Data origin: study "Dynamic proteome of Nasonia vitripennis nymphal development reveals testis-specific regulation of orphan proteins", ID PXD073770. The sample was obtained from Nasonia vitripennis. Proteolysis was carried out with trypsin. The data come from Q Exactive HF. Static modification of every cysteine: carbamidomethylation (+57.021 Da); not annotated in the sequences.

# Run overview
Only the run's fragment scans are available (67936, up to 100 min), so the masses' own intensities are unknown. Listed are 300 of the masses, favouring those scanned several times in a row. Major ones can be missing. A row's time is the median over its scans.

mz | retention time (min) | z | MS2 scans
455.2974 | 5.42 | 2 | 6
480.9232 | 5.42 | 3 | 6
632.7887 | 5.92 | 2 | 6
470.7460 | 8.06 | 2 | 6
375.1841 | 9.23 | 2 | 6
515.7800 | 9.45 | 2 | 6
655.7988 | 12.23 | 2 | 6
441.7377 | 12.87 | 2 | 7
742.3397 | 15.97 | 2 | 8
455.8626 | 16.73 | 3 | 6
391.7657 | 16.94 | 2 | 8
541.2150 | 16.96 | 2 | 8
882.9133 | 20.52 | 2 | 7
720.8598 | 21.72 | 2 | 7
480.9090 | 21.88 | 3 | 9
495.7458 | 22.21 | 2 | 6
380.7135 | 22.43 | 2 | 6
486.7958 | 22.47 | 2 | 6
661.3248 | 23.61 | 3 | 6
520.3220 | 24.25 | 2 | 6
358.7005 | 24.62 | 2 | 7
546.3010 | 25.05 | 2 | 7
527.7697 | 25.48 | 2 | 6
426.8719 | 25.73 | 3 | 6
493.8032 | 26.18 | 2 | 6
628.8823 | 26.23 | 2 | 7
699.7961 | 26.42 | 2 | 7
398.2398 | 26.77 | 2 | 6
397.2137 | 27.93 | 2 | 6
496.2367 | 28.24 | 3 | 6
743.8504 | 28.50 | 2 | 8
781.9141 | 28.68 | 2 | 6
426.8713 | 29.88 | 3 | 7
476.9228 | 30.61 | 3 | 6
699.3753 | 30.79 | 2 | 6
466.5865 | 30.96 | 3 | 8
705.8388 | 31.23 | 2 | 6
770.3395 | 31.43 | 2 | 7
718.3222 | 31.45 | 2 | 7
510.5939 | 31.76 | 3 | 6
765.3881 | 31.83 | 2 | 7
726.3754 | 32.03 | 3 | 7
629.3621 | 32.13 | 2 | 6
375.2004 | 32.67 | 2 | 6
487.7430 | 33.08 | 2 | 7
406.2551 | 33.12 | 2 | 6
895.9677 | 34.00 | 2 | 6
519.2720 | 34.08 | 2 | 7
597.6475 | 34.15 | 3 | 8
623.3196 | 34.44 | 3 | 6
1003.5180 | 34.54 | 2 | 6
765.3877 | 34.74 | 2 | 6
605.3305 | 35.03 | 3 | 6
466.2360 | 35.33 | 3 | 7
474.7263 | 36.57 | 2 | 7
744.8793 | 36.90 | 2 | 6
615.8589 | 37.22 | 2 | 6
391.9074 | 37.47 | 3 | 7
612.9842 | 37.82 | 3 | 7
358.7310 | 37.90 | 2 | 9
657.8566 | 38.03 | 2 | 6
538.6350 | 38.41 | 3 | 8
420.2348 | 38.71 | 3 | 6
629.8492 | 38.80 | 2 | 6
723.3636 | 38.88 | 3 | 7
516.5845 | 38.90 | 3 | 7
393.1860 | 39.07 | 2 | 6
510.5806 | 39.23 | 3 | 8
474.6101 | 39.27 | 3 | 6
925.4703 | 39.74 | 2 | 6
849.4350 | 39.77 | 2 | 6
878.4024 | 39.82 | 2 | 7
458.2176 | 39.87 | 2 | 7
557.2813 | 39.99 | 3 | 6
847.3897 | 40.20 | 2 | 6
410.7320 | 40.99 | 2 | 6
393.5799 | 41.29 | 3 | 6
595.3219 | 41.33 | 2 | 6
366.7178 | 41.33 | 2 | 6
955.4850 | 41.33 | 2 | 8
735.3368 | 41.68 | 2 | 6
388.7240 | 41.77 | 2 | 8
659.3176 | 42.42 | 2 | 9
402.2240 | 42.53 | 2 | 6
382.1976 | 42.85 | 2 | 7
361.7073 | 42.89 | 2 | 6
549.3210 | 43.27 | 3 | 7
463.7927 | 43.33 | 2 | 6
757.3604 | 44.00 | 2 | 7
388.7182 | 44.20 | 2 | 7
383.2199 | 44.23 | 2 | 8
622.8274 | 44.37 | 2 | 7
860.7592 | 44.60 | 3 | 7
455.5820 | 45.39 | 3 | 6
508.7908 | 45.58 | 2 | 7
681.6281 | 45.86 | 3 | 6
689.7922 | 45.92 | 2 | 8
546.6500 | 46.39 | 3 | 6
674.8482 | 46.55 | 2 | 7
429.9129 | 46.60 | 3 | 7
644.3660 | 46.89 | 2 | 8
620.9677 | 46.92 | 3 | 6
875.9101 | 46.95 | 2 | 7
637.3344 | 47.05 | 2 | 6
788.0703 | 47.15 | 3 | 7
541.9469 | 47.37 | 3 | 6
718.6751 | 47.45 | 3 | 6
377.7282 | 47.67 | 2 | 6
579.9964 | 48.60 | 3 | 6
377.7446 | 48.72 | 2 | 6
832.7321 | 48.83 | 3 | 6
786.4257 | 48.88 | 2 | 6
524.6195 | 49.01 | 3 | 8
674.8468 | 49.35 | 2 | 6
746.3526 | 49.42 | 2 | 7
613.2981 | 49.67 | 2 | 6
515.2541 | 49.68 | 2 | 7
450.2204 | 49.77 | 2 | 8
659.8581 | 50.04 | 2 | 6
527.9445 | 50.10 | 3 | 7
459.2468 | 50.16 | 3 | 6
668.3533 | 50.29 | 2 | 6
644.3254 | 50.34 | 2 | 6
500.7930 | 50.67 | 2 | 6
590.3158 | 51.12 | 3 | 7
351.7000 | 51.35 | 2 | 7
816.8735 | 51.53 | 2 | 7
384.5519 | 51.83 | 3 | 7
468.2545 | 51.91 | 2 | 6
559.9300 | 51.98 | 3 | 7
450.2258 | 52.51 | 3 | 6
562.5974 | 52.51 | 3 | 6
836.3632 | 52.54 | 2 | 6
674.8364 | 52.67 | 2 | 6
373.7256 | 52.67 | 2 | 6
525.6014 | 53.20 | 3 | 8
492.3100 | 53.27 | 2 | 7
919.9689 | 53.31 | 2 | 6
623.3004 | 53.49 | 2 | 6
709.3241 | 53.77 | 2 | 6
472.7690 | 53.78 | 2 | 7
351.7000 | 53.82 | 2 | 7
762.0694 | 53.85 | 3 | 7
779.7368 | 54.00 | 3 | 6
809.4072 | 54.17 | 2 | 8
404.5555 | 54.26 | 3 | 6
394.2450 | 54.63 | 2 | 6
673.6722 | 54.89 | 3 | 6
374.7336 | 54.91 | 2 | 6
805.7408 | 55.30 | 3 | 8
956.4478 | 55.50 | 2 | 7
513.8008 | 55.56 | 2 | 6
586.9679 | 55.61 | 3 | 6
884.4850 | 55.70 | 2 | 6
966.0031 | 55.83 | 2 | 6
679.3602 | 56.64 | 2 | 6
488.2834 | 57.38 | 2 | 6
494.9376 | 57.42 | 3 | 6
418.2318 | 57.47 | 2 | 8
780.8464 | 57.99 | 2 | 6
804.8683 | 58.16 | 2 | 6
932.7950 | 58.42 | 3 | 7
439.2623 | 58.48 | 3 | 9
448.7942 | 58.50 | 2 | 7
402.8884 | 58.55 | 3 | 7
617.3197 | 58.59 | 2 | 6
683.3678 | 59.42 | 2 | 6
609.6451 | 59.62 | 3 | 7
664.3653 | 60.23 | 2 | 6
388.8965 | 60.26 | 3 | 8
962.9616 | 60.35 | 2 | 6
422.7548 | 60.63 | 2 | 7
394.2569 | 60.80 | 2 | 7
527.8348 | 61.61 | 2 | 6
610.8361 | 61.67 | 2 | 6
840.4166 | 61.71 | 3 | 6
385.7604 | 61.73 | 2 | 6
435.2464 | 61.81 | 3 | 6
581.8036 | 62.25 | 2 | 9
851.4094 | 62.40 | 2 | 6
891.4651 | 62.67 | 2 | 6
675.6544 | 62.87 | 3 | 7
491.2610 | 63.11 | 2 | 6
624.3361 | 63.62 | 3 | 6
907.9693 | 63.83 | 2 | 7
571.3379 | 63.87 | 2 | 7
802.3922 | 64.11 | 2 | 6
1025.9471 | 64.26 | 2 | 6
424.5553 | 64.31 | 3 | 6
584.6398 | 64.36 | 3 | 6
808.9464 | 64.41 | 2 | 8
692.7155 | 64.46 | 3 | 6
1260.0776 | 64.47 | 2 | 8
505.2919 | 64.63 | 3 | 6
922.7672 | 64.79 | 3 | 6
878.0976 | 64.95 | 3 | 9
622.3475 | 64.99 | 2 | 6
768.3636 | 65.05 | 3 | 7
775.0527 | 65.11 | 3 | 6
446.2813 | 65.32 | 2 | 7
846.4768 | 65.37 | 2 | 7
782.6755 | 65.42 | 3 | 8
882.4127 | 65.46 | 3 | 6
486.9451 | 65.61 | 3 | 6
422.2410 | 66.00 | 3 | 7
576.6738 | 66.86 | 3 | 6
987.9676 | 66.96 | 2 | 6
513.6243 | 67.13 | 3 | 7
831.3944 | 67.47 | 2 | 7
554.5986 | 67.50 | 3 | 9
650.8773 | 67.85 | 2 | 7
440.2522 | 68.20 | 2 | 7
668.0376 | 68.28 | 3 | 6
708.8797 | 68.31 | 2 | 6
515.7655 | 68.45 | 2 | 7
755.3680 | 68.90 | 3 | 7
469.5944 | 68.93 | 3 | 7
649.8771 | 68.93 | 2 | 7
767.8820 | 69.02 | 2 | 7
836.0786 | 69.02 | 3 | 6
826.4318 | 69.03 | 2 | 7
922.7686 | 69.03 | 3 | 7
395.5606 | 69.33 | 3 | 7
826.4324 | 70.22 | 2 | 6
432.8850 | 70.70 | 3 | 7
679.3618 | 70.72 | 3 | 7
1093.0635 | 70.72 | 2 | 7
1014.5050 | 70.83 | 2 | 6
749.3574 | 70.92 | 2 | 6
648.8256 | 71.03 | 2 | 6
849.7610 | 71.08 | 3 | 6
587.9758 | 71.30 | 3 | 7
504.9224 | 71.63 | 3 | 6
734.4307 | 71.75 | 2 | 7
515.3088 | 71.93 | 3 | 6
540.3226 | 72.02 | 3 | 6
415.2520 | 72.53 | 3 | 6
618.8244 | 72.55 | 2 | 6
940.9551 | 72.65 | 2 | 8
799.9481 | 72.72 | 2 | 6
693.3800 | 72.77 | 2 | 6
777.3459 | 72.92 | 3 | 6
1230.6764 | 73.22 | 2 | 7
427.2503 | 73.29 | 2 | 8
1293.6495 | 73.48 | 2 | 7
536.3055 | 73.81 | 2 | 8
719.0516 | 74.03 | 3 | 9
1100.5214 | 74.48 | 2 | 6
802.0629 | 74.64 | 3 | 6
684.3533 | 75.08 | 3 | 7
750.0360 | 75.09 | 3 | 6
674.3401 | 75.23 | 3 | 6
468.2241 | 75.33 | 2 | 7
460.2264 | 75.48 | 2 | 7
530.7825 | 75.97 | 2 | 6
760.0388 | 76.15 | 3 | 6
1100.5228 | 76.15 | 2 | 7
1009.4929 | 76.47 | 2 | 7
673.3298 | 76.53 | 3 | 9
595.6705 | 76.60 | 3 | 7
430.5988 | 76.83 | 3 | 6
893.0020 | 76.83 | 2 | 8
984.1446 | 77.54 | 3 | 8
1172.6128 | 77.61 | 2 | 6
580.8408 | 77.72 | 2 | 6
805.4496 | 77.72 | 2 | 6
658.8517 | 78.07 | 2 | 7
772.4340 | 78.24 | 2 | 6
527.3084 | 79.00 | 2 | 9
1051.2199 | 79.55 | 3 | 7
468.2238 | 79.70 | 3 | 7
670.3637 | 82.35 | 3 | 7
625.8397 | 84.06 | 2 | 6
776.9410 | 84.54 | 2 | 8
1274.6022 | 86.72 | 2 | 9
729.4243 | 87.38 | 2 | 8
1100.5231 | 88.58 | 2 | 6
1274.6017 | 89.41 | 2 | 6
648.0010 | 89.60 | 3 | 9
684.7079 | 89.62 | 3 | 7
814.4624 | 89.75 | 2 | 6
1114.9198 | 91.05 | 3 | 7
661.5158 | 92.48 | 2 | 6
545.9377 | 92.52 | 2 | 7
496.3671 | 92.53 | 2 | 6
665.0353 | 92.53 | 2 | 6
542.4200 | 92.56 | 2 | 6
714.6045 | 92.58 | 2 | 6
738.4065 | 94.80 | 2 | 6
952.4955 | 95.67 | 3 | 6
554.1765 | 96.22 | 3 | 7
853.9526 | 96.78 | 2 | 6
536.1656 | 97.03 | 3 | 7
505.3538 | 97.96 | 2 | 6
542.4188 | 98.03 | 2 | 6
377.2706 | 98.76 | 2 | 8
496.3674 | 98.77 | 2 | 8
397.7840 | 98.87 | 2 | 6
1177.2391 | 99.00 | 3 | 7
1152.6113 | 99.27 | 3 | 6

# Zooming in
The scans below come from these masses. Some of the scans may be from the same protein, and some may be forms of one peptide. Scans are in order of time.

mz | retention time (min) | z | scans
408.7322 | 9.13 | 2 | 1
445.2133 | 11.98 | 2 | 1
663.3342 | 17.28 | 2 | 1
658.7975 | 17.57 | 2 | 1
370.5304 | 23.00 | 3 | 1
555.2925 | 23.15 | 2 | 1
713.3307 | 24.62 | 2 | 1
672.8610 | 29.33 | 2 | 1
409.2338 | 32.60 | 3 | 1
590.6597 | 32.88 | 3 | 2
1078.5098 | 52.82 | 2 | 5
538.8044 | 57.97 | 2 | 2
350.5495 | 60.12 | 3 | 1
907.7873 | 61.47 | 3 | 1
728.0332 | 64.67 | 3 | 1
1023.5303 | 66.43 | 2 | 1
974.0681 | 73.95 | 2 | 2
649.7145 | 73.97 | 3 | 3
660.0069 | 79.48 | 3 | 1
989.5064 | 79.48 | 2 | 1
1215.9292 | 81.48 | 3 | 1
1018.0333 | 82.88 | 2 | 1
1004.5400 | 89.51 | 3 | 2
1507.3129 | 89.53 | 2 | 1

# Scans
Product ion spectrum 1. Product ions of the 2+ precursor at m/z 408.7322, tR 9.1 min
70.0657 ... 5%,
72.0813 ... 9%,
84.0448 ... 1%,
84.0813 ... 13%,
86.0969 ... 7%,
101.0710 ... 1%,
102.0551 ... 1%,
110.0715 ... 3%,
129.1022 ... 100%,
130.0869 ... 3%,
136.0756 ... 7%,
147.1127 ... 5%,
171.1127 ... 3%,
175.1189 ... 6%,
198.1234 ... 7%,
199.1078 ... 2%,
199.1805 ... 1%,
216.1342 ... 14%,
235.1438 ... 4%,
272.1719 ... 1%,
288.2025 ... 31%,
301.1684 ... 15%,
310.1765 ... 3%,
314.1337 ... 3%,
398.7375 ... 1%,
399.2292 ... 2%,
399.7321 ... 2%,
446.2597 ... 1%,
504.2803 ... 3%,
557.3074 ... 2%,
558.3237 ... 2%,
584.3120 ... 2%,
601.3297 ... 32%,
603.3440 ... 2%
Matched peaks:
mz,ion
175.1189,y1 +R
288.2025,y2 +I
504.2803,y4 +TD
601.3297,y5 +P
301.1684,y5++
216.1342,b2 +SK
198.1234,b2-H2O
199.1078,b2-NH3
314.1337,int PTD
70.0657,imm P
84.0813,imm K-NH3
86.0969,imm L/I
Possible identities: {"SKPTDIR": 0.55, "another sequence or form": 0.45}
From: T-complex protein 1 subunit delta (100118805, A0A7M7G3I7), if the peptide is right

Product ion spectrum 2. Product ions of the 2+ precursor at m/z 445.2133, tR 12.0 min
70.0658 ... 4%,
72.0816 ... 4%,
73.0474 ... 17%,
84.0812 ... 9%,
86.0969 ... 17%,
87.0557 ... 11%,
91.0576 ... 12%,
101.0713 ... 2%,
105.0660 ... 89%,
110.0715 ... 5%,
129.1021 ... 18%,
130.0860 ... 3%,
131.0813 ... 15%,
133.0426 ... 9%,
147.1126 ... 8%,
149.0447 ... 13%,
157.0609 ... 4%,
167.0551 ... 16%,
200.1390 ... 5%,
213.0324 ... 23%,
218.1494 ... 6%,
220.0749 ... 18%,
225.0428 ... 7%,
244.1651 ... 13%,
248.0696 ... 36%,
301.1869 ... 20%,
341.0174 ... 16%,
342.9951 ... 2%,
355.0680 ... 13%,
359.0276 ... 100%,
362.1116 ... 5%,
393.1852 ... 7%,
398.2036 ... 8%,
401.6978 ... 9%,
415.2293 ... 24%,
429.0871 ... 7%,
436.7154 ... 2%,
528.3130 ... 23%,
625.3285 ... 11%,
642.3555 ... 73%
Matched peaks:
mz,ion
147.1126,y1 +K
244.1651,y2 +P
301.1869,y3 +G
415.2293,y4 +N
528.3130,y5 +I
642.3555,y6 +N
401.6978,y7++ +C
248.0696,b2 +SC
362.1116,b3 +N
129.1021,y1-H2O
130.0860,y1-NH3
398.2036,y4-NH3
625.3285,y6-NH3
393.1852,y7-NH3++
220.0749,a2
70.0658,imm P
84.0812,imm K-NH3
86.0969,imm L/I
87.0557,imm N
133.0426,imm C(cam)
Possible identities: {"SCNINGPK": 0.99}
From: T-complex protein 1 subunit delta (100118805, A0A7M7G3I7)

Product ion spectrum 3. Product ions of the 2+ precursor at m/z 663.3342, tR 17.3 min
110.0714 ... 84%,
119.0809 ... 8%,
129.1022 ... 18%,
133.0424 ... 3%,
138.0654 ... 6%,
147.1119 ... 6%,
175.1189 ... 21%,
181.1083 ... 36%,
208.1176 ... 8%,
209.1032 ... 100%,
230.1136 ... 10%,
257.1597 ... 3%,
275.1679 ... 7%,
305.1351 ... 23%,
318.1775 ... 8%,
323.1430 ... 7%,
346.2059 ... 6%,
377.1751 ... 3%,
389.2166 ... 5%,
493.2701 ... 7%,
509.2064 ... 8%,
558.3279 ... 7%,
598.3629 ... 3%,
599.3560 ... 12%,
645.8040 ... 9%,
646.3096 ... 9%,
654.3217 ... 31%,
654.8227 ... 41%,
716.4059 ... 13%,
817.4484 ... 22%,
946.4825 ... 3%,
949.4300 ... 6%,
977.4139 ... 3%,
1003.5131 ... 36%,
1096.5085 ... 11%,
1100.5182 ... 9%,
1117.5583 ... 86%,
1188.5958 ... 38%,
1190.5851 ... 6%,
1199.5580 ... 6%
Matched peaks:
mz,ion
175.1189,y1 +R
558.3279,y5
716.4059,y7 +GT
817.4484,y8 +T
946.4825,y9 +E
1003.5131,y10 +G
1117.5583,y11 +N
1188.5958,y12 +A
209.1032,b2 +HA
323.1430,b3 +N
509.2064,b5 +GE
257.1597,y2-NH3
1100.5182,y11-NH3
305.1351,b3-H2O
181.1083,a2
654.3217,p-H2O++
654.8227,p-NH3++
110.0714,imm H
Possible identities: {"HANGETGTGINVR": 0.99}
From: T-complex protein 1 subunit delta (100118805, A0A7M7G3I7)

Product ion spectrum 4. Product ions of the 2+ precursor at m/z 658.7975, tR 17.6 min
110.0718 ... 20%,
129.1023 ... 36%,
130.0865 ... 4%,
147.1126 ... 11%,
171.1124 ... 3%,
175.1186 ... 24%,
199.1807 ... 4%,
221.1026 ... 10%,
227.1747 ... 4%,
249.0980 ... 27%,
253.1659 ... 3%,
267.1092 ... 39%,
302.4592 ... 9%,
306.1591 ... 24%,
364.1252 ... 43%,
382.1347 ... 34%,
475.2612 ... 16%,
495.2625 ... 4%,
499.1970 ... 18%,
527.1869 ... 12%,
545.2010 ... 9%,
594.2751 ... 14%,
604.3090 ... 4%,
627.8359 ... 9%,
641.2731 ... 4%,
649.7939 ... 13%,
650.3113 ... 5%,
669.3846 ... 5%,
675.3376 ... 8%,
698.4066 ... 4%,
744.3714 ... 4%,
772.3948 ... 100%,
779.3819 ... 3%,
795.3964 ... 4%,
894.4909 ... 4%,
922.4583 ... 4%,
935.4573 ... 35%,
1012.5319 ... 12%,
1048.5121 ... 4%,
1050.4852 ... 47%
Matched peaks:
mz,ion
175.1186,y1 +R
475.2612,y5
604.3090,y6 +E
675.3376,y7 +A
772.3948,y8 +P
935.4573,y9 +Y
1050.4852,y10 +D
594.2751,y11++ +H
267.1092,b2 +EH
382.1347,b3 +D
545.2010,b4 +Y
249.0980,b2-H2O
364.1252,b3-H2O
527.1869,b4-H2O
649.7939,p-H2O++
110.0718,imm H
Possible identities: {"EHDYPAEGSGVR": 0.99}
From: GTP-binding protein RAD (A0A7M7T9L8)

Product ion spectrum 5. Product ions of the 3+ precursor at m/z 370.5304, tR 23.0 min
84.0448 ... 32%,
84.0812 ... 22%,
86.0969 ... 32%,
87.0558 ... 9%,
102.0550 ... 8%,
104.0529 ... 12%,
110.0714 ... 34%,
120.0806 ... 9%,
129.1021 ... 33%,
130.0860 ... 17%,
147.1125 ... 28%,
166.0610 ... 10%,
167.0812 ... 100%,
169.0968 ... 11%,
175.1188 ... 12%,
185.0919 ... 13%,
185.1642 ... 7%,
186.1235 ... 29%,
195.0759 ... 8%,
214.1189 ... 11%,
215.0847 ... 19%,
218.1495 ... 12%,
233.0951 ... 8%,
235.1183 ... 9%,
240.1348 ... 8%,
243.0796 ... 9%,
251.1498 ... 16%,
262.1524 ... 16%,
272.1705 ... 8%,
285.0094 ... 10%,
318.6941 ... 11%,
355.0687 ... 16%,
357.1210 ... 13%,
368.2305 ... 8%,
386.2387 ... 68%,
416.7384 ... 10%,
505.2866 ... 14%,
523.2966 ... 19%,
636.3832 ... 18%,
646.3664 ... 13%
Matched peaks:
mz,ion
147.1125,y1 +K
218.1495,y2 +A
386.2387,y4 +PA
523.2966,y5 +H
262.1524,y5++
636.3832,y6 +I
318.6941,y6++
368.2305,y7++ +V
129.1021,y1-H2O
130.0860,y1-NH3
416.7384,y8-NH3++
243.0796,b2-H2O
357.1210,b3-H2O
102.0550,a1
233.0951,a2
169.0968,int PA
186.1235,int NV-CO
214.1189,int NV
235.1183,int HP
240.1348,int PAA
251.1498,int IH
84.0448,imm E-H2O
84.0812,imm K-NH3
86.0969,imm L/I
87.0558,imm N
104.0529,imm M
110.0714,imm H
Possible identities: {"EMNVIHPAAK": 0.99}
From: T-complex protein 1 subunit delta (100118805, A0A7M7G3I7)

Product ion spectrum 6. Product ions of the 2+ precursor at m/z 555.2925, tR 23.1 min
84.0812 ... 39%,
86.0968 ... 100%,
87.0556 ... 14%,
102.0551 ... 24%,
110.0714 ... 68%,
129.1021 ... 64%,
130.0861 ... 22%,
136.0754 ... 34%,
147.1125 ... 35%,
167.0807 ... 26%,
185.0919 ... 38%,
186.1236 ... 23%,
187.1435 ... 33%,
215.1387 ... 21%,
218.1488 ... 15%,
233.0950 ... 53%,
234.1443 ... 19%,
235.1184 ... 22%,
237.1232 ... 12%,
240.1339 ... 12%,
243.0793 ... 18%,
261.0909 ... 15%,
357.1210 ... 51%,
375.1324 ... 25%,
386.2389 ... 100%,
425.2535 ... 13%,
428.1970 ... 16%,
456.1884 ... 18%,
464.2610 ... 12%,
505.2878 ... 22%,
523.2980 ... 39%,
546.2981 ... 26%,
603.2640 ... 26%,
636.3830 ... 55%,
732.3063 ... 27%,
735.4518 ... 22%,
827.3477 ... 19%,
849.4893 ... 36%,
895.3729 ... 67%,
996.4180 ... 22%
Same neutral mass as scan 5, at another charge and at about the same time. Shared peaks include that scan's y1, y2, y4, y5 and y6.
Matched peaks:
mz,ion
147.1125,y1 +K
218.1488,y2 +A
386.2389,y4 +PA
523.2980,y5 +H
636.3830,y6 +I
735.4518,y7 +V
849.4893,y8 +N
425.2535,y8++
261.0909,b2 +EM
375.1324,b3 +N
129.1021,y1-H2O
130.0861,y1-NH3
243.0793,b2-H2O
357.1210,b3-H2O
456.1884,b4-H2O
102.0551,a1
233.0950,a2
235.1184,int HP
240.1339,int PAA
464.2610,int NVIH
84.0812,imm K-NH3
86.0968,imm L/I
87.0556,imm N
110.0714,imm H
Possible identities: {"EMNVIHPAAK": 0.99}
From: T-complex protein 1 subunit delta (100118805, A0A7M7G3I7)

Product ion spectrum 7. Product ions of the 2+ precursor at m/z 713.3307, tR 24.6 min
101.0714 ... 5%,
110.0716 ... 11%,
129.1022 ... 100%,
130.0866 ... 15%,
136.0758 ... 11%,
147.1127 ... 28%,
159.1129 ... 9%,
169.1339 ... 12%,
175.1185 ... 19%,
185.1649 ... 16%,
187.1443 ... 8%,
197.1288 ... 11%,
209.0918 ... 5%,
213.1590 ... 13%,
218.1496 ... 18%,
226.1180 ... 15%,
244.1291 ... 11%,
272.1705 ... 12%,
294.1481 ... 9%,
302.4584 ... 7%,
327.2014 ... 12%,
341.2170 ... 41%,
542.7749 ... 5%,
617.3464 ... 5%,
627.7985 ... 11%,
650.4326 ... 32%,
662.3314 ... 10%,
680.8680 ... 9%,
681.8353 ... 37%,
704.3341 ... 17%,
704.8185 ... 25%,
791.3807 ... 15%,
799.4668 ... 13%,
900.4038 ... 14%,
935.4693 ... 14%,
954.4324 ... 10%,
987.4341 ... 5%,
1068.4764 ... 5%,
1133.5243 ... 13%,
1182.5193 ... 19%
Matched peaks:
mz,ion
147.1127,y1 +K
218.1496,y2 +A
662.3314,y6
791.3807,y7 +E
954.4324,y8 +Y
1068.4764,y9 +N
1182.5193,y10 +N
244.1291,b2 +DK
129.1022,y1-H2O
130.0866,y1-NH3
226.1180,b2-H2O
704.3341,p-H2O++
704.8185,p-NH3++
136.0758,imm Y
Possible identities: {"DKNNYESLDEAK": 0.99}
From: MalT-like TPR region domain-containing protein (100122208, A0A7M7IQW7)

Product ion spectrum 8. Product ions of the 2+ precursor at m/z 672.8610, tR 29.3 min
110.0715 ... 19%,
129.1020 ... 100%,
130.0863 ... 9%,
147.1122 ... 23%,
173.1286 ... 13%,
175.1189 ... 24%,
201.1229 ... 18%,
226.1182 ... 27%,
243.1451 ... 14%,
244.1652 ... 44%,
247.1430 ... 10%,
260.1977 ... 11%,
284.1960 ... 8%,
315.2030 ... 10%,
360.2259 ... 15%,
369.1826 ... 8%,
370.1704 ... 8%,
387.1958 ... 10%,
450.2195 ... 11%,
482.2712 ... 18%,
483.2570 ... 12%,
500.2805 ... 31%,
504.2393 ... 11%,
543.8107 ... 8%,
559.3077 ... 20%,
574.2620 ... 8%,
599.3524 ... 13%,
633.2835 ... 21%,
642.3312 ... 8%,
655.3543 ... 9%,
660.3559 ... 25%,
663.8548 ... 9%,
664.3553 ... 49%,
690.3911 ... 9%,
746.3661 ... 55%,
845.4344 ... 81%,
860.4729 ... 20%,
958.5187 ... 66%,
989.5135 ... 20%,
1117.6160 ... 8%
Matched peaks:
mz,ion
175.1189,y1 +R
504.2393,y4 +EAE
633.2835,y5 +E
746.3661,y6 +L
845.4344,y7 +V
958.5187,y8 +L
543.8107,y9++ +K
387.1958,b4
500.2805,b5 +L
599.3524,b6 +V
369.1826,b4-H2O
370.1704,b4-NH3
482.2712,b5-H2O
483.2570,b5-NH3
663.8548,p-H2O++
243.1451,int NK
Possible identities: {"GSNKLVLEEAER": 0.99}
From: T-complex protein 1 subunit delta (100118805, A0A7M7G3I7)

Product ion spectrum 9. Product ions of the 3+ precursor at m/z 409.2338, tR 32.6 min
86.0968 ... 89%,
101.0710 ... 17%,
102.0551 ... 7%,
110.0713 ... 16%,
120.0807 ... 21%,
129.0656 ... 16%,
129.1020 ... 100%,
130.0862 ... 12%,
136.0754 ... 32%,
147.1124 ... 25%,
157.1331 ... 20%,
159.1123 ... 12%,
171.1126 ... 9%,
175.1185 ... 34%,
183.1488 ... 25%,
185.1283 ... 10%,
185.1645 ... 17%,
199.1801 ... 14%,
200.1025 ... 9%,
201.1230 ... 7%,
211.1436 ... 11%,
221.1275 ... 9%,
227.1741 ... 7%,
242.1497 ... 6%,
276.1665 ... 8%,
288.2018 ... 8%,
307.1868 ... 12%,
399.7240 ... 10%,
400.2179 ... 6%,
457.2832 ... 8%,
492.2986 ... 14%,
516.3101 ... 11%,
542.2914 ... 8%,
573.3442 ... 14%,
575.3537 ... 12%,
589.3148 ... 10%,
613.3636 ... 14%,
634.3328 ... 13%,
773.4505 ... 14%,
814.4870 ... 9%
Matched peaks:
mz,ion
175.1185,y1 +R
288.2018,y2 +I
516.3101,y4 +DI
613.3636,y5 +P
307.1868,y5++
542.2914,b6
120.0807,b3-H2O++
86.0968,imm L/I
102.0551,imm E
Possible identities: {"KAGVGEAPDIIR": 0.90}
From: Arginase (A0A7M7GBS9)

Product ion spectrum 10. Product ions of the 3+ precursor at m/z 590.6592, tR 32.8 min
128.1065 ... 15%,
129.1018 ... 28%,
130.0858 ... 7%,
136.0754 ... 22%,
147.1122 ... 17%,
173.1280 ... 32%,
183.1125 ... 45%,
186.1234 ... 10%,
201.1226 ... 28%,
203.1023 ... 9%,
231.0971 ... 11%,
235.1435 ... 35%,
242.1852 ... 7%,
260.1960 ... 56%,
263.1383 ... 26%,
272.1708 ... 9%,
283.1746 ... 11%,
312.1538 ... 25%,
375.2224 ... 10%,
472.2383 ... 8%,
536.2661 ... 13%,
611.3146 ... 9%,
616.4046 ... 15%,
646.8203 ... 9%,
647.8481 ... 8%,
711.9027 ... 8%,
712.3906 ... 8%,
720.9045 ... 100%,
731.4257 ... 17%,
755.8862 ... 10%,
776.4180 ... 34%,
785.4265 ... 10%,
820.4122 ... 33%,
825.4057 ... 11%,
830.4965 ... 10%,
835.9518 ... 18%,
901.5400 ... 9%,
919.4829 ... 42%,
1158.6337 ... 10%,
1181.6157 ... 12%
Matched peaks:
mz,ion
147.1122,y1 +K
260.1960,y2 +I
375.2224,y3 +D
616.4046,y5 +LK
731.4257,y6 +D
830.4965,y7 +V
901.5400,y8 +A
1158.6337,y10 +EQ
720.9045,y13++ +PGK
785.4265,y14++ +E
835.9518,y15++ +T
201.1226,b2 +VT
755.8862,b14++
129.1018,y1-H2O
130.0858,y1-NH3
242.1852,y2-H2O
711.9027,y13-H2O++
712.3906,y13-NH3++
776.4180,y14-H2O++
183.1125,b2-H2O
312.1538,b3-H2O
173.1280,a2
186.1234,int GK
203.1023,int TE-CO
231.0971,int TE
283.1746,int PGK
472.2383,int DLKD
611.3146,int PGKEQA
Possible identities: {"VTEPGKEQAVDLKDIK": 0.99}
From: T-complex protein 1 subunit delta (100118805, A0A7M7G3I7)

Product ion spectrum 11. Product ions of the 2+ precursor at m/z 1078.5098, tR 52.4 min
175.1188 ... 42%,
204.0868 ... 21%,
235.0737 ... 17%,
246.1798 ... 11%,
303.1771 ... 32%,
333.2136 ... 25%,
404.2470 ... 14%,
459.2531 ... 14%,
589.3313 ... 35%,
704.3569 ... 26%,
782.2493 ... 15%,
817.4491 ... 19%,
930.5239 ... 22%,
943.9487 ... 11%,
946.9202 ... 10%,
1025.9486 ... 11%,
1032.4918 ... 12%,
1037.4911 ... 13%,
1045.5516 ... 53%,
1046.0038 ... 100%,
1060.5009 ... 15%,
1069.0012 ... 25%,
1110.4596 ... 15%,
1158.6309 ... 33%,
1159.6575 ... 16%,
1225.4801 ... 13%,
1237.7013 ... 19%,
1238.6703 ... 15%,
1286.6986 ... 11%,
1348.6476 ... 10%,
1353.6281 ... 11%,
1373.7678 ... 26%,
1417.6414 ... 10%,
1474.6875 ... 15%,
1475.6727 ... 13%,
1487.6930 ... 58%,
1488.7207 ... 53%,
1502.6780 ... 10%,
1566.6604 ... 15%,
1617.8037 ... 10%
Matched peaks: no assignments
Possible identities: unassigned

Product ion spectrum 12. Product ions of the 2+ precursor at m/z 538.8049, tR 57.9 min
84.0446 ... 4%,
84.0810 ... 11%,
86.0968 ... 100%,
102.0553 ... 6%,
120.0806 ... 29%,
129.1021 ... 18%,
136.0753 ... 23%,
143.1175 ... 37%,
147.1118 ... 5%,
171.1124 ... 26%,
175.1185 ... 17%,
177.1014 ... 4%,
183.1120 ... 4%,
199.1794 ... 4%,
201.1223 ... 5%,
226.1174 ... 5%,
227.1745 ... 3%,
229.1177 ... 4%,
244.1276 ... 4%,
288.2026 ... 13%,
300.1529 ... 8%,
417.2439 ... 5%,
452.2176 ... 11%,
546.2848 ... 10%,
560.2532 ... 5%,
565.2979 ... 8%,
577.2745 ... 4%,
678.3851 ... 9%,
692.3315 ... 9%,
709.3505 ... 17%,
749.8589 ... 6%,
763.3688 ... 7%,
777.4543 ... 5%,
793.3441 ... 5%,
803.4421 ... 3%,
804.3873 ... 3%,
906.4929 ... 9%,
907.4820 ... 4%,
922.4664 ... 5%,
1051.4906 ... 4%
Matched peaks:
mz,ion
147.1118,y1 +K
452.2176,y4 +SMS
565.2979,y5 +I
678.3851,y6 +L
777.4543,y7 +V
906.4929,y8 +E
171.1124,b2 +AV
300.1529,b3 +E
129.1021,y1-H2O
143.1175,a2
183.1120,int IS-H2O
199.1794,int LI-CO
201.1223,int IS
227.1745,int LI
229.1177,int VE
84.0446,imm E-H2O
84.0810,imm K-NH3
86.0968,imm L/I
102.0553,imm E
Possible identities: {"AVEVLISMSK": 0.99}
From: T-complex protein 1 subunit delta (100118805, A0A7M7G3I7)

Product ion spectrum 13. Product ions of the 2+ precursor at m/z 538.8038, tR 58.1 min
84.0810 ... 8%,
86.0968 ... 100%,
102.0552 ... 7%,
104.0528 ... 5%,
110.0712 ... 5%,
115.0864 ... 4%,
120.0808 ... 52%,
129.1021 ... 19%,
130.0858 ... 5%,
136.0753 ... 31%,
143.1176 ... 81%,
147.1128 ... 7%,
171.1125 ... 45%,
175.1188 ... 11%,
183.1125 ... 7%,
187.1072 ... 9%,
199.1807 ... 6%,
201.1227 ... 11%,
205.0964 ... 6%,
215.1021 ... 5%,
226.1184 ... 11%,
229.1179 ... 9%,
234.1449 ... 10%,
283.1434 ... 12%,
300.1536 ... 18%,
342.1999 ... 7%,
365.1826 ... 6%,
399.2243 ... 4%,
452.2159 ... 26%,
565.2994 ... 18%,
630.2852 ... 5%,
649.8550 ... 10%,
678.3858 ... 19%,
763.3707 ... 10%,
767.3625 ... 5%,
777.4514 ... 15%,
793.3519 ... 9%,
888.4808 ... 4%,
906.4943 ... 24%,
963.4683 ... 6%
The same precursor as scan 12 and at about the same time. The peaks in common include that scan's b2, b3, y1, y4, y5, y6, y7 and y8.
Matched peaks:
mz,ion
147.1128,y1 +K
234.1449,y2 +S
365.1826,y3 +M
452.2159,y4 +S
565.2994,y5 +I
678.3858,y6 +L
777.4514,y7 +V
906.4943,y8 +E
171.1125,b2 +AV
300.1536,b3 +E
399.2243,b4 +V
129.1021,y1-H2O
130.0858,y1-NH3
888.4808,y8-H2O
143.1176,a2
183.1125,int IS-H2O
201.1227,int IS
229.1179,int VE
342.1999,int EVL
84.0810,imm K-NH3
86.0968,imm L/I
102.0552,imm E
104.0528,imm M
Possible identities: {"AVEVLISMSK": 0.99}
From: T-complex protein 1 subunit delta (100118805, A0A7M7G3I7)

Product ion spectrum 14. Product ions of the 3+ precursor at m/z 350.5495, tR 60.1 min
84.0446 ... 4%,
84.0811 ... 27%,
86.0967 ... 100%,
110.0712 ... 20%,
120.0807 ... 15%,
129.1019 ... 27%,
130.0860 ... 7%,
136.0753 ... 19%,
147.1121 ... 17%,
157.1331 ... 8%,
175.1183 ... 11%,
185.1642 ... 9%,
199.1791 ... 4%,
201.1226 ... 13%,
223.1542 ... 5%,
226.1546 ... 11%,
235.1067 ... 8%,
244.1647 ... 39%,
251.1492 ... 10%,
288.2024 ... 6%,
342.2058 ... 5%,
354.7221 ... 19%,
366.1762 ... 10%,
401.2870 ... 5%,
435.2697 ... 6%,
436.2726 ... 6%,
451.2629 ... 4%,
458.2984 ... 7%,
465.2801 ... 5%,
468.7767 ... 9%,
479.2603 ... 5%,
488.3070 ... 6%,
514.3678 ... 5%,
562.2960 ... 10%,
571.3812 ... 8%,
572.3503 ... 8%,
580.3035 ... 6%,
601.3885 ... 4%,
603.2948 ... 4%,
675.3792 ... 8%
Matched peaks:
mz,ion
147.1121,y1 +K
244.1647,y2 +P
458.2984,y4 +TI
571.3812,y5 +L
354.7221,y6++ +H
468.7767,y8++ +DL
342.2058,b3 +LDL
479.2603,b4 +H
129.1019,y1-H2O
130.0860,y1-NH3
226.1546,y2-H2O
675.3792,b6-H2O
201.1226,a2
451.2629,a4
223.1542,int LH-CO
251.1492,int LH
366.1762,int DLH
465.2801,int LHLT
84.0811,imm K-NH3
86.0967,imm L/I
110.0712,imm H
Possible identities: {"LDLHLTIPK": 0.99}
From: Uncharacterized protein (A0A7M6UFM1)

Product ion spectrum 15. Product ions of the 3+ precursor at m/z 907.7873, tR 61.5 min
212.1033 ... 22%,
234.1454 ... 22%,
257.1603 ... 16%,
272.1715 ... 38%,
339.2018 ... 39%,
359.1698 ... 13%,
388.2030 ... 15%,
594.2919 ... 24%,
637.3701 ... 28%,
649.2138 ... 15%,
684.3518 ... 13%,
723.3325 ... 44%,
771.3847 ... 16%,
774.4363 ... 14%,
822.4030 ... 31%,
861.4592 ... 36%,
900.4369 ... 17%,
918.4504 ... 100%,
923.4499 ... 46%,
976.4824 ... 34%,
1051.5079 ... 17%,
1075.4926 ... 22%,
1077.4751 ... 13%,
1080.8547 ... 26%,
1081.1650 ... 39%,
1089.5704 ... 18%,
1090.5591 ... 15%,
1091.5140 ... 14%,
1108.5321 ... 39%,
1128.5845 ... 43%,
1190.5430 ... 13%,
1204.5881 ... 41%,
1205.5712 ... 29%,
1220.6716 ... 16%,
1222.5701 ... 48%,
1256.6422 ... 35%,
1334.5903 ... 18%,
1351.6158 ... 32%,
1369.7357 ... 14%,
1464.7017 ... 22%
Matched peaks: no assignments
Possible identities: unidentified

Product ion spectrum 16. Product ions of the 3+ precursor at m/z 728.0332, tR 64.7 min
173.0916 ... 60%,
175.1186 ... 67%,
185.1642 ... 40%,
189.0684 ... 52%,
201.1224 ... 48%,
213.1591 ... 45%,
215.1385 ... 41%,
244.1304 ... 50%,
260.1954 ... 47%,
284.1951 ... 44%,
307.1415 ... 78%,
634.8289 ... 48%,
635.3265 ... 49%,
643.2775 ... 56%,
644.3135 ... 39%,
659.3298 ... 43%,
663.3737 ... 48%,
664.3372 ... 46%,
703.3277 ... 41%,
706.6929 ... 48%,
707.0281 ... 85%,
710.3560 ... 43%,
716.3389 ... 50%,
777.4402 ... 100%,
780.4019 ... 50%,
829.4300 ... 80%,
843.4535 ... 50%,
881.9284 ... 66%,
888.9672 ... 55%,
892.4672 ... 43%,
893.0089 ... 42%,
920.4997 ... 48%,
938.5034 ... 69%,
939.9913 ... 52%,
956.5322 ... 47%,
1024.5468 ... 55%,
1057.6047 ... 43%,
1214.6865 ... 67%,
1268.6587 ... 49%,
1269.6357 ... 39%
Matched peaks:
mz,ion
307.1415,y2 +CK
664.3372,y5 +PFI
777.4402,y6 +I
892.4672,y7 +D
710.3560,y11++
703.3277,b11++
881.9284,b14++ +IPF
706.6929,p-CH4SO+++
707.0281,p-CH4SO+++ 13C
Possible identities: {"CM(+15.99)VIKDIEREDIPFICK": 0.90}
From: T-complex protein 1 subunit delta (100118805, A0A7M7G3I7)

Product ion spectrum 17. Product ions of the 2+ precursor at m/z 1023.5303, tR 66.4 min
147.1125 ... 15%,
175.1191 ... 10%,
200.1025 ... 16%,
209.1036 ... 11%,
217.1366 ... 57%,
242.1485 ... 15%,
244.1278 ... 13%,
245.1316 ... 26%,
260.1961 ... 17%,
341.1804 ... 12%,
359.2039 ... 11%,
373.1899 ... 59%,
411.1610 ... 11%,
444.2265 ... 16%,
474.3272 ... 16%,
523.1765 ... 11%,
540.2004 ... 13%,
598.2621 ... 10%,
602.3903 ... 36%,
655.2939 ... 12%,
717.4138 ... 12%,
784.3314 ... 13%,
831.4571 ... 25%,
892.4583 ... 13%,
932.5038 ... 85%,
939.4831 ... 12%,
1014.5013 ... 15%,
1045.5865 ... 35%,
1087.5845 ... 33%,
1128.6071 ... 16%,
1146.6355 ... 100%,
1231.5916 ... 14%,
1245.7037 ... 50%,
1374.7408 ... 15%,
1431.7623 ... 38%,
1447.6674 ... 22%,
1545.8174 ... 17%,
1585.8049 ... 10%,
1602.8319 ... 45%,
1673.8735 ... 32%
Matched peaks:
mz,ion
147.1125,y1 +K
260.1961,y2 +L
474.3272,y4 +TI
602.3903,y6 +GA
717.4138,y7 +D
831.4571,y8 +N
932.5038,y9 +T
1045.5865,y10 +I
1146.6355,y11 +T
1245.7037,y12 +V
1374.7408,y13 +E
1431.7623,y14 +G
1545.8174,y15 +N
1602.8319,y16 +G
1673.8735,y17 +A
245.1316,b2 +MI
373.1899,b3 +Q
444.2265,b4 +A
1585.8049,y16-NH3
892.4583,y18-H2O++
598.2621,b6-NH3
784.3314,b8-NH3
217.1366,a2
200.1025,int QA
242.1485,int IQ
Possible identities: {"MIQAGNGEVTITNDGATILK": 0.99}
From: T-complex protein 1 subunit delta (100118805, A0A7M7G3I7)

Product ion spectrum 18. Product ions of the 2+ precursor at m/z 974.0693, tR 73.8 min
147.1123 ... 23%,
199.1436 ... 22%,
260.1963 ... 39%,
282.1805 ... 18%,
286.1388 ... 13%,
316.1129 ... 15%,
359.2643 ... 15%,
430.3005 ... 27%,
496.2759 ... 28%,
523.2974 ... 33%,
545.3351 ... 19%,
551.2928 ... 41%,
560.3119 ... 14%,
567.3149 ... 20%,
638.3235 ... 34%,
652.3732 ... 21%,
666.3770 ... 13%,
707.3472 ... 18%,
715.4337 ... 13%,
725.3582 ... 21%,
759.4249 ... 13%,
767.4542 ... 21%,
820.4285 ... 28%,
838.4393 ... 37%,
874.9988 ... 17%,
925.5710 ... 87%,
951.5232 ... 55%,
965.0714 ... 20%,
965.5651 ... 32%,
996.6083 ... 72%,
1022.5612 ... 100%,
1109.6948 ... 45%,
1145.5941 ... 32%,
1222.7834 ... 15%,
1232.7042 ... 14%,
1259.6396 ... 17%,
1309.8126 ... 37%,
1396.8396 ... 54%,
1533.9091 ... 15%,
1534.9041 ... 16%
Matched peaks:
mz,ion
147.1123,y1 +K
260.1963,y2 +L
359.2643,y3 +V
430.3005,y4 +A
545.3351,y5 +D
715.4337,y7 +AV
925.5710,y9 +PI
996.6083,y10 +A
1109.6948,y11 +L
1222.7834,y12 +L
1309.8126,y13 +S
1396.8396,y14 +S
1533.9091,y15 +H
767.4542,y15++
874.9988,y17++ +SQ
199.1436,b2 +VV
551.2928,b5 +SQH
638.3235,b6 +S
725.3582,b7 +S
838.4393,b8 +L
951.5232,b9 +L
1022.5612,b10 +A
560.3119,b11++ +P
1232.7042,b12 +I
652.3732,b13++ +A
759.4249,b15++ +VD
707.3472,b7-H2O
820.4285,b8-H2O
523.2974,a5
965.0714,p-H2O++
965.5651,p-NH3++
282.1805,int LAP
286.1388,int AVD
496.2759,int PIAVD
567.3149,int PIAVDA
1534.9041,y15 13C
Possible identities: {"VVSQHSSLLAPIAVDAVLK": 0.99}
From: T-complex protein 1 subunit delta (100118805, A0A7M7G3I7)

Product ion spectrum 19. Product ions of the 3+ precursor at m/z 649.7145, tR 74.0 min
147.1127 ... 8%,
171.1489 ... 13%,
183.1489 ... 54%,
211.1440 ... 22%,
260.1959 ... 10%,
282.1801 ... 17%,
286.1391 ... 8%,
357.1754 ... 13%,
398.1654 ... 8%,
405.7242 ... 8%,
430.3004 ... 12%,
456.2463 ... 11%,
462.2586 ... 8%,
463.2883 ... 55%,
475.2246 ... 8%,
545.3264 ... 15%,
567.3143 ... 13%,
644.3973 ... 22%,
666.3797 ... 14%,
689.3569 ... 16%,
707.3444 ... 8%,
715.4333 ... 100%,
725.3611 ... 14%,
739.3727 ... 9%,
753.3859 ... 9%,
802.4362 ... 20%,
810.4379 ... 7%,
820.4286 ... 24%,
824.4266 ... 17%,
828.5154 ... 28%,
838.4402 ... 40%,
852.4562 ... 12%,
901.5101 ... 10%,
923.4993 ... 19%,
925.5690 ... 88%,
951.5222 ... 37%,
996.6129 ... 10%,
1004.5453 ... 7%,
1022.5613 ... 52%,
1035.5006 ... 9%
The same neutral mass as scan 18, at another charge and at about the same time. Recurring here: that scan's b10, y1, y2, y4, y5, y7, y9 and y10.
Matched peaks:
mz,ion
147.1127,y1 +K
260.1959,y2 +L
430.3004,y4 +AV
545.3264,y5 +D
644.3973,y6 +V
715.4333,y7 +A
828.5154,y8 +I
925.5690,y9 +P
463.2883,y9++
996.6129,y10 +A
725.3611,b7
838.4402,b8 +L
951.5222,b9 +L
1022.5613,b10 +A
707.3444,b7-H2O
820.4286,b8-H2O
1004.5453,b10-H2O
171.1489,a2
183.1489,int PI-CO
211.1440,int PI
282.1801,int LAP
286.1391,int AVD
357.1754,int AVDA
567.3143,int PIAVDA
Possible identities: {"VVSQHSSLLAPIAVDAVLK": 0.99}
From: T-complex protein 1 subunit delta (100118805, A0A7M7G3I7)

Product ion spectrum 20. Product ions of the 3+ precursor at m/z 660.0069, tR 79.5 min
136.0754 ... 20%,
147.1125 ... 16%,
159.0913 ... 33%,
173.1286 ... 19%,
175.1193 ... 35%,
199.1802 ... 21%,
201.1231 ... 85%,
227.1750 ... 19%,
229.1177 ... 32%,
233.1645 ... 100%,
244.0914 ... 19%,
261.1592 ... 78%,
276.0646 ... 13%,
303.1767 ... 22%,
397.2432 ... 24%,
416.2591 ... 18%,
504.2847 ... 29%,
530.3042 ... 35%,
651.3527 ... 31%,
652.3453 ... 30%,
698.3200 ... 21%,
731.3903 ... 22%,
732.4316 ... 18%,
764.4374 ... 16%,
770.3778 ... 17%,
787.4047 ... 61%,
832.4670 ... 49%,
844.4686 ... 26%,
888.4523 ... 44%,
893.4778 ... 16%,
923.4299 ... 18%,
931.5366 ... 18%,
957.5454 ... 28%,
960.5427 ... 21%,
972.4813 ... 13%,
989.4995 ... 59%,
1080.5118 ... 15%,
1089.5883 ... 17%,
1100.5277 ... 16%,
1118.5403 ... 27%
Matched peaks:
mz,ion
175.1193,y1 +R
303.1767,y2 +Q
416.2591,y3 +L
530.3042,y4 +N
787.4047,y6 +QE
888.4523,y7 +T
1118.5403,y9 +ET
261.1592,b2 +LF
989.4995,b9
770.3778,y6-NH3
972.4813,y8-NH3
1100.5277,y9-H2O
233.1645,a2
173.1286,int LS-CO
201.1231,int LS
244.0914,int EN
159.0913,imm W
Possible identities: {"LFVGGLSWETTQENLQR": 0.99}
From: RRM domain-containing protein (A0A7M7QDZ7)

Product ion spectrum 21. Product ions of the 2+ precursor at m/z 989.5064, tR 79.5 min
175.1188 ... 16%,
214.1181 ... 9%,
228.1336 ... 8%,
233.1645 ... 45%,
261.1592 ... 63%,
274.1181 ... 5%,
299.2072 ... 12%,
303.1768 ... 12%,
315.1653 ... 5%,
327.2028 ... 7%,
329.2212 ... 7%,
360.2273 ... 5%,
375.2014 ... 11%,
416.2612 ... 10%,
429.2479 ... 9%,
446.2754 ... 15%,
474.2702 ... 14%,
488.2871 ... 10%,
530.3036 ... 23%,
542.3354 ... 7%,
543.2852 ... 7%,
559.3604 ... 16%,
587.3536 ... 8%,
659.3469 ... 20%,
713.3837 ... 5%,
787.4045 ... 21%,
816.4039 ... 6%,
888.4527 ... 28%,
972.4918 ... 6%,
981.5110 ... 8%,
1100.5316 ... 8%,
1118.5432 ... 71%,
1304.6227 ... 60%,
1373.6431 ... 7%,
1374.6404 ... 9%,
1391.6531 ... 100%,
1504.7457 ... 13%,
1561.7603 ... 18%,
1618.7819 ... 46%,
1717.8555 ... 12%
Same neutral mass as scan 20, at another charge and at about the same time. The peaks in common include that scan's b2, y1, y2, y3, y4, y6, y7 and y9.
Matched peaks:
mz,ion
175.1188,y1 +R
303.1768,y2 +Q
416.2612,y3 +L
530.3036,y4 +N
659.3469,y5 +E
787.4045,y6 +Q
888.4527,y7 +T
1118.5432,y9 +ET
1304.6227,y10 +W
1391.6531,y11 +S
1504.7457,y12 +L
1561.7603,y13 +G
1618.7819,y14 +G
1717.8555,y15 +V
261.1592,b2 +LF
360.2273,b3 +V
474.2702,b5 +GG
587.3536,b6 +L
1100.5316,y9-H2O
1373.6431,y11-H2O
233.1645,a2
446.2754,a5
559.3604,a6
214.1181,int VGG
228.1336,int NL
274.1181,int SW
315.1653,int GGLS
327.2028,int VGGL
1374.6404,y11-H2O 13C
Possible identities: {"LFVGGLSWETTQENLQR": 0.99}
From: RRM domain-containing protein (A0A7M7QDZ7)

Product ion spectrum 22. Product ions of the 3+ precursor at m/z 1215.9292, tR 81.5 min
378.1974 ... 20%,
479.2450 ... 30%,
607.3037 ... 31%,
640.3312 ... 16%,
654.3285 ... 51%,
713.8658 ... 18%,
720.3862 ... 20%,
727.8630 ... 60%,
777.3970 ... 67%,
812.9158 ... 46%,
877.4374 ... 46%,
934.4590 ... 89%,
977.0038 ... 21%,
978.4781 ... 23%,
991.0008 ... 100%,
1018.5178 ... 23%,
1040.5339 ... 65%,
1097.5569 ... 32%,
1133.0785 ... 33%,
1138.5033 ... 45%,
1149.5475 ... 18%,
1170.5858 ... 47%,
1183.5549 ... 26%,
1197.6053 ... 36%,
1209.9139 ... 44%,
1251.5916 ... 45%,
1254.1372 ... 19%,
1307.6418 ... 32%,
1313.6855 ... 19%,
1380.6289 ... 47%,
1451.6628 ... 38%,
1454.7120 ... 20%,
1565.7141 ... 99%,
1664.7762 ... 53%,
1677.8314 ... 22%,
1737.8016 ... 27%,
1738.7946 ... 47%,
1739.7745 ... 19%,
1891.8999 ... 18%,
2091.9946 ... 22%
Matched peaks:
mz,ion
378.1974,y4
479.2450,y5 +T
607.3037,y6 +Q
720.3862,y7 +I
978.4781,y9 +EE
1138.5033,y10 +C
1251.5916,y11 +L
1380.6289,y12 +E
1451.6628,y13 +A
1565.7141,y14 +N
1664.7762,y15 +V
1891.8999,y17 +NL
2091.9946,y19 +AE
1170.5858,b11
1307.6418,b12 +H
654.3285,b12++
1454.7120,b13 +F
727.8630,b13++
777.3970,b14++ +V
812.9158,b15++ +A
877.4374,b16++ +E
934.4590,b17++ +N
991.0008,b18++ +L
1040.5339,b19++ +V
1097.5569,b20++ +N
1133.0785,b21++ +A
1197.6053,b22++ +E
1254.1372,b23++ +L
1209.9139,p-NH3+++
Possible identities: {"SLGCRPIASLDHFVAENLVNAELCEEIQTGSSK at M+1": 0.99}
From: T-complex protein 1 subunit delta (100118805, A0A7M7G3I7)

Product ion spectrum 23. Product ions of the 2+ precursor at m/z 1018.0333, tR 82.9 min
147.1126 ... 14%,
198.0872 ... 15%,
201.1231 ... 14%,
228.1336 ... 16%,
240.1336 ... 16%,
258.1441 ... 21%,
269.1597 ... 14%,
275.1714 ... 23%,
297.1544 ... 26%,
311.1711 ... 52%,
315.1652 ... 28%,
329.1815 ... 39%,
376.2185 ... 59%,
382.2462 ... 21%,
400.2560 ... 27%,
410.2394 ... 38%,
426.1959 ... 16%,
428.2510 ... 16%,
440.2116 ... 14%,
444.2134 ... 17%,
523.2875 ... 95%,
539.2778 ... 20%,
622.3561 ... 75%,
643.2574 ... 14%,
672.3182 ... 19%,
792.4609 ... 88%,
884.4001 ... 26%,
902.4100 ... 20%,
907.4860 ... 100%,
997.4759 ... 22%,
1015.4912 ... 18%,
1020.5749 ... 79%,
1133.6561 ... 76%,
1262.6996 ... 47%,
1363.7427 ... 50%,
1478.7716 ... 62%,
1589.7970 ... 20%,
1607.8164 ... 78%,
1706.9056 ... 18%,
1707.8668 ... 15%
Matched peaks:
mz,ion
147.1126,y1 +K
275.1714,y2 +Q
376.2185,y3 +T
523.2875,y4 +F
622.3561,y5 +V
792.4609,y7 +GI
907.4860,y8 +D
1020.5749,y9 +I
1133.6561,y10 +L
1262.6996,y11 +E
1363.7427,y12 +T
1478.7716,y13 +D
1607.8164,y14 +E
228.1336,b3 +LGG
329.1815,b4 +T
428.2510,b5 +V
672.3182,b7 +ED
902.4100,b9 +TE
1015.4912,b10 +L
258.1441,y2-NH3
1589.7970,y14-H2O
311.1711,b4-H2O
410.2394,b5-H2O
539.2778,b6-H2O
884.4001,b9-H2O
997.4759,b10-H2O
400.2560,a5
201.1231,int TV
315.1652,int GGTV
Possible identities: {"LGGTVEDTELIDGIVFTQK": 0.99}
From: T-complex protein 1 subunit delta (100118805, A0A7M7G3I7)

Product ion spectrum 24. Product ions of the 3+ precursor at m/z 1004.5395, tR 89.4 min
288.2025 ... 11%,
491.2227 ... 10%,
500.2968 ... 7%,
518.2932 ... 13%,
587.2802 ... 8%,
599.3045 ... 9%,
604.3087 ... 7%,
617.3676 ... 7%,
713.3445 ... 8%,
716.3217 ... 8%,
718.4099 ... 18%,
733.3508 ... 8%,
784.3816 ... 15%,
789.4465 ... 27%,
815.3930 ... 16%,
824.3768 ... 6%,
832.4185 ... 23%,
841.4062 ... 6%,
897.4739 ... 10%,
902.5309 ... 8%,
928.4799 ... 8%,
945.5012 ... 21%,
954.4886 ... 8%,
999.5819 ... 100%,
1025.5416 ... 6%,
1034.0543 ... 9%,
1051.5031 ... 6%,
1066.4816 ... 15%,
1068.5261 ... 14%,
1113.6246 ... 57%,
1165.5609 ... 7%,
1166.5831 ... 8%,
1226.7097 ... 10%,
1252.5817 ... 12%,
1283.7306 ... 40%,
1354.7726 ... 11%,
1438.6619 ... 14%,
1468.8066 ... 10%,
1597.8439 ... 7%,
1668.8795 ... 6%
Matched peaks:
mz,ion
288.2025,y2 +LR
518.2932,y4 +TE
617.3676,y5 +V
718.4099,y6 +T
789.4465,y7 +A
902.5309,y8 +I
999.5819,y9 +P
500.2968,y9++
1113.6246,y10 +N
1226.7097,y11 +L
1283.7306,y12 +G
1354.7726,y13 +A
1468.8066,y14 +N
1597.8439,y15 +E
1668.8795,y16 +A
1034.0543,y20++
491.2227,b5
604.3087,b6 +L
733.3508,b7 +E
832.4185,b8 +V
945.5012,b9 +I
587.2802,b6-NH3
716.3217,b7-NH3
815.3930,b8-NH3
928.4799,b9-NH3
599.3045,int PSTLAE
Possible identities: {"AYANALEVIPSTLAENAGLNPIATVTELR": 0.99}
From: T-complex protein 1 subunit delta (100118805, A0A7M7G3I7)

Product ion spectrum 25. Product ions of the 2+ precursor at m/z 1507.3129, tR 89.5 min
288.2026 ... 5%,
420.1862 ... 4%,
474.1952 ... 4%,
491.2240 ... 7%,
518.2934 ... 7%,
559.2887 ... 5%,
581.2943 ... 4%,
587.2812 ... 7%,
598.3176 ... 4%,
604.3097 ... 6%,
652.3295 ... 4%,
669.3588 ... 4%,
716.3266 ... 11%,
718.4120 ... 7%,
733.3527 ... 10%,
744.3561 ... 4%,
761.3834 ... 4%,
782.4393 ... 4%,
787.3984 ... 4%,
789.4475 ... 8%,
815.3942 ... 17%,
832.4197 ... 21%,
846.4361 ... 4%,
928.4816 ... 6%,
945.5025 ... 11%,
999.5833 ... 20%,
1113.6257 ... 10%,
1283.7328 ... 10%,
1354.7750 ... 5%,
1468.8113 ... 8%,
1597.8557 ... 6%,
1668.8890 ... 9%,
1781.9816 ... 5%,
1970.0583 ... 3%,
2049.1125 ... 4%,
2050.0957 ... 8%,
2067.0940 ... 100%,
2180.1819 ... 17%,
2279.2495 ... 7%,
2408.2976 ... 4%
Matched peaks:
mz,ion
288.2026,y2 +LR
518.2934,y4 +TE
718.4120,y6 +TV
789.4475,y7 +A
999.5833,y9 +PI
1113.6257,y10 +N
1283.7328,y12 +GL
1354.7750,y13 +A
1468.8113,y14 +N
1597.8557,y15 +E
1668.8890,y16 +A
1781.9816,y17 +L
1970.0583,y19 +ST
2067.0940,y20 +P
2180.1819,y21 +I
2279.2495,y22 +V
2408.2976,y23 +E
420.1862,b4
491.2240,b5 +A
604.3097,b6 +L
733.3527,b7 +E
832.4197,b8 +V
945.5025,b9 +I
2049.1125,y20-H2O
2050.0957,y20-NH3
474.1952,b5-NH3
587.2812,b6-NH3
716.3266,b7-NH3
815.3942,b8-NH3
928.4816,b9-NH3
Possible identities: {"AYANALEVIPSTLAENAGLNPIATVTELR at M+2": 0.99}
From: T-complex protein 1 subunit delta (100118805, A0A7M7G3I7)

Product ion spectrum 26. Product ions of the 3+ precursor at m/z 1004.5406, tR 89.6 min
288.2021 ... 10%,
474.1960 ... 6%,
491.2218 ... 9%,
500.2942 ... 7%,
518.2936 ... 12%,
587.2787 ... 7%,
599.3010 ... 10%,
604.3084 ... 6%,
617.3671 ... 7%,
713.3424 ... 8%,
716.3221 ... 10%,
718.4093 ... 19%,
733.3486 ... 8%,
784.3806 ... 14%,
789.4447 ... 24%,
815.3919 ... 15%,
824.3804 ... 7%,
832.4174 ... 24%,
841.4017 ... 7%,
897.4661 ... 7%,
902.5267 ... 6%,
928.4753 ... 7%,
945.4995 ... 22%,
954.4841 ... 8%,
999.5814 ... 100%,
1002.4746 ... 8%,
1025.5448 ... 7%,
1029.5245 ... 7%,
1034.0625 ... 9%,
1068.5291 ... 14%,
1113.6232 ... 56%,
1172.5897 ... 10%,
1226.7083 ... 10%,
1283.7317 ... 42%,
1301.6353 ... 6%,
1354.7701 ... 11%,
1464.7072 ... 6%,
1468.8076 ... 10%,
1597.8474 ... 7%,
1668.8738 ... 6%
Same precursor as scan 24 and at about the same time. The peaks in common include scan 24's y10, y11, y12, y13, y14, y15, y16 and y20++.
Matched peaks:
mz,ion
288.2021,y2 +LR
518.2936,y4 +TE
617.3671,y5 +V
718.4093,y6 +T
789.4447,y7 +A
902.5267,y8 +I
999.5814,y9 +P
500.2942,y9++
1113.6232,y10 +N
1226.7083,y11 +L
1283.7317,y12 +G
1354.7701,y13 +A
1468.8076,y14 +N
1597.8474,y15 +E
1668.8738,y16 +A
1034.0625,y20++
491.2218,b5
604.3084,b6 +L
733.3486,b7 +E
832.4174,b8 +V
945.4995,b9 +I
474.1960,b5-NH3
587.2787,b6-NH3
716.3221,b7-NH3
815.3919,b8-NH3
928.4753,b9-NH3
599.3010,int PSTLAE
Possible identities: {"AYANALEVIPSTLAENAGLNPIATVTELR": 0.99}
From: T-complex protein 1 subunit delta (100118805, A0A7M7G3I7)

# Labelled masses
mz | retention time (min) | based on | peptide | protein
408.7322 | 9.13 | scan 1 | SKPTDIR (uncertain) | T-complex protein 1 subunit delta (A0A7M7G3I7), if the peptide is right
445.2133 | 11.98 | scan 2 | SCNINGPK | T-complex protein 1 subunit delta (A0A7M7G3I7)
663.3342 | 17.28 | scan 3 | HANGETGTGINVR | T-complex protein 1 subunit delta (A0A7M7G3I7)
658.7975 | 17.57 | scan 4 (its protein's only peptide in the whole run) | EHDYPAEGSGVR | GTP-binding protein RAD (A0A7M7T9L8) (rests on one peptide)
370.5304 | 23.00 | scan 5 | EMNVIHPAAK | T-complex protein 1 subunit delta (A0A7M7G3I7)
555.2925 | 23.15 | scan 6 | EMNVIHPAAK | T-complex protein 1 subunit delta (A0A7M7G3I7)
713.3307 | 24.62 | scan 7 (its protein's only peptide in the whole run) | DKNNYESLDEAK | MalT-like TPR region domain-containing protein (A0A7M7IQW7) (rests on one peptide)
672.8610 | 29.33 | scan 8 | GSNKLVLEEAER | T-complex protein 1 subunit delta (A0A7M7G3I7)
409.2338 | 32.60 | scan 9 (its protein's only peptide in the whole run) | KAGVGEAPDIIR | Arginase (A0A7M7GBS9) (rests on one peptide)
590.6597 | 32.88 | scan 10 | VTEPGKEQAVDLKDIK | T-complex protein 1 subunit delta (A0A7M7G3I7)
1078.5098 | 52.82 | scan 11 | unknown | -
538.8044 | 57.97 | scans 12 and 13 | AVEVLISMSK | T-complex protein 1 subunit delta (A0A7M7G3I7)
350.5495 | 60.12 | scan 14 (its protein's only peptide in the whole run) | LDLHLTIPK | Uncharacterized protein (A0A7M6UFM1) (rests on one peptide)
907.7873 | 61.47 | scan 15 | unknown | -
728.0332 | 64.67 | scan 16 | CM(+15.99)VIKDIEREDIPFICK | T-complex protein 1 subunit delta (A0A7M7G3I7)
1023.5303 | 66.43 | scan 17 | MIQAGNGEVTITNDGATILK | T-complex protein 1 subunit delta (A0A7M7G3I7)
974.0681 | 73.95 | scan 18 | VVSQHSSLLAPIAVDAVLK | T-complex protein 1 subunit delta (A0A7M7G3I7)
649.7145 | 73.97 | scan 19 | VVSQHSSLLAPIAVDAVLK | T-complex protein 1 subunit delta (A0A7M7G3I7)
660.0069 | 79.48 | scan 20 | LFVGGLSWETTQENLQR | RRM domain-containing protein (A0A7M7QDZ7)
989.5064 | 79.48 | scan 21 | LFVGGLSWETTQENLQR | RRM domain-containing protein (A0A7M7QDZ7)
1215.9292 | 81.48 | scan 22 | SLGCRPIASLDHFVAENLVNAELCEEIQTGSSK at M+1 | T-complex protein 1 subunit delta (A0A7M7G3I7)
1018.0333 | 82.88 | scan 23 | LGGTVEDTELIDGIVFTQK | T-complex protein 1 subunit delta (A0A7M7G3I7)
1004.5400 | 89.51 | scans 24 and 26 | AYANALEVIPSTLAENAGLNPIATVTELR | T-complex protein 1 subunit delta (A0A7M7G3I7)
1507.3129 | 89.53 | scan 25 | AYANALEVIPSTLAENAGLNPIATVTELR at M+2 | T-complex protein 1 subunit delta (A0A7M7G3I7)

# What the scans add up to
- Scans 2, 3, 5, 6, 8, 10, 12, 13, 16, 17, 18, 19, 22, 23, 24, 25 and 26: 12 peptides of T-complex protein 1 subunit delta (100118805, A0A7M7G3I7). These scans cover residues 50-79, 134-143, 165-199, 204-230, 313-362, 382-393, 443-471 and 474-486 of its 530 residues. Scan 1 may belong here too.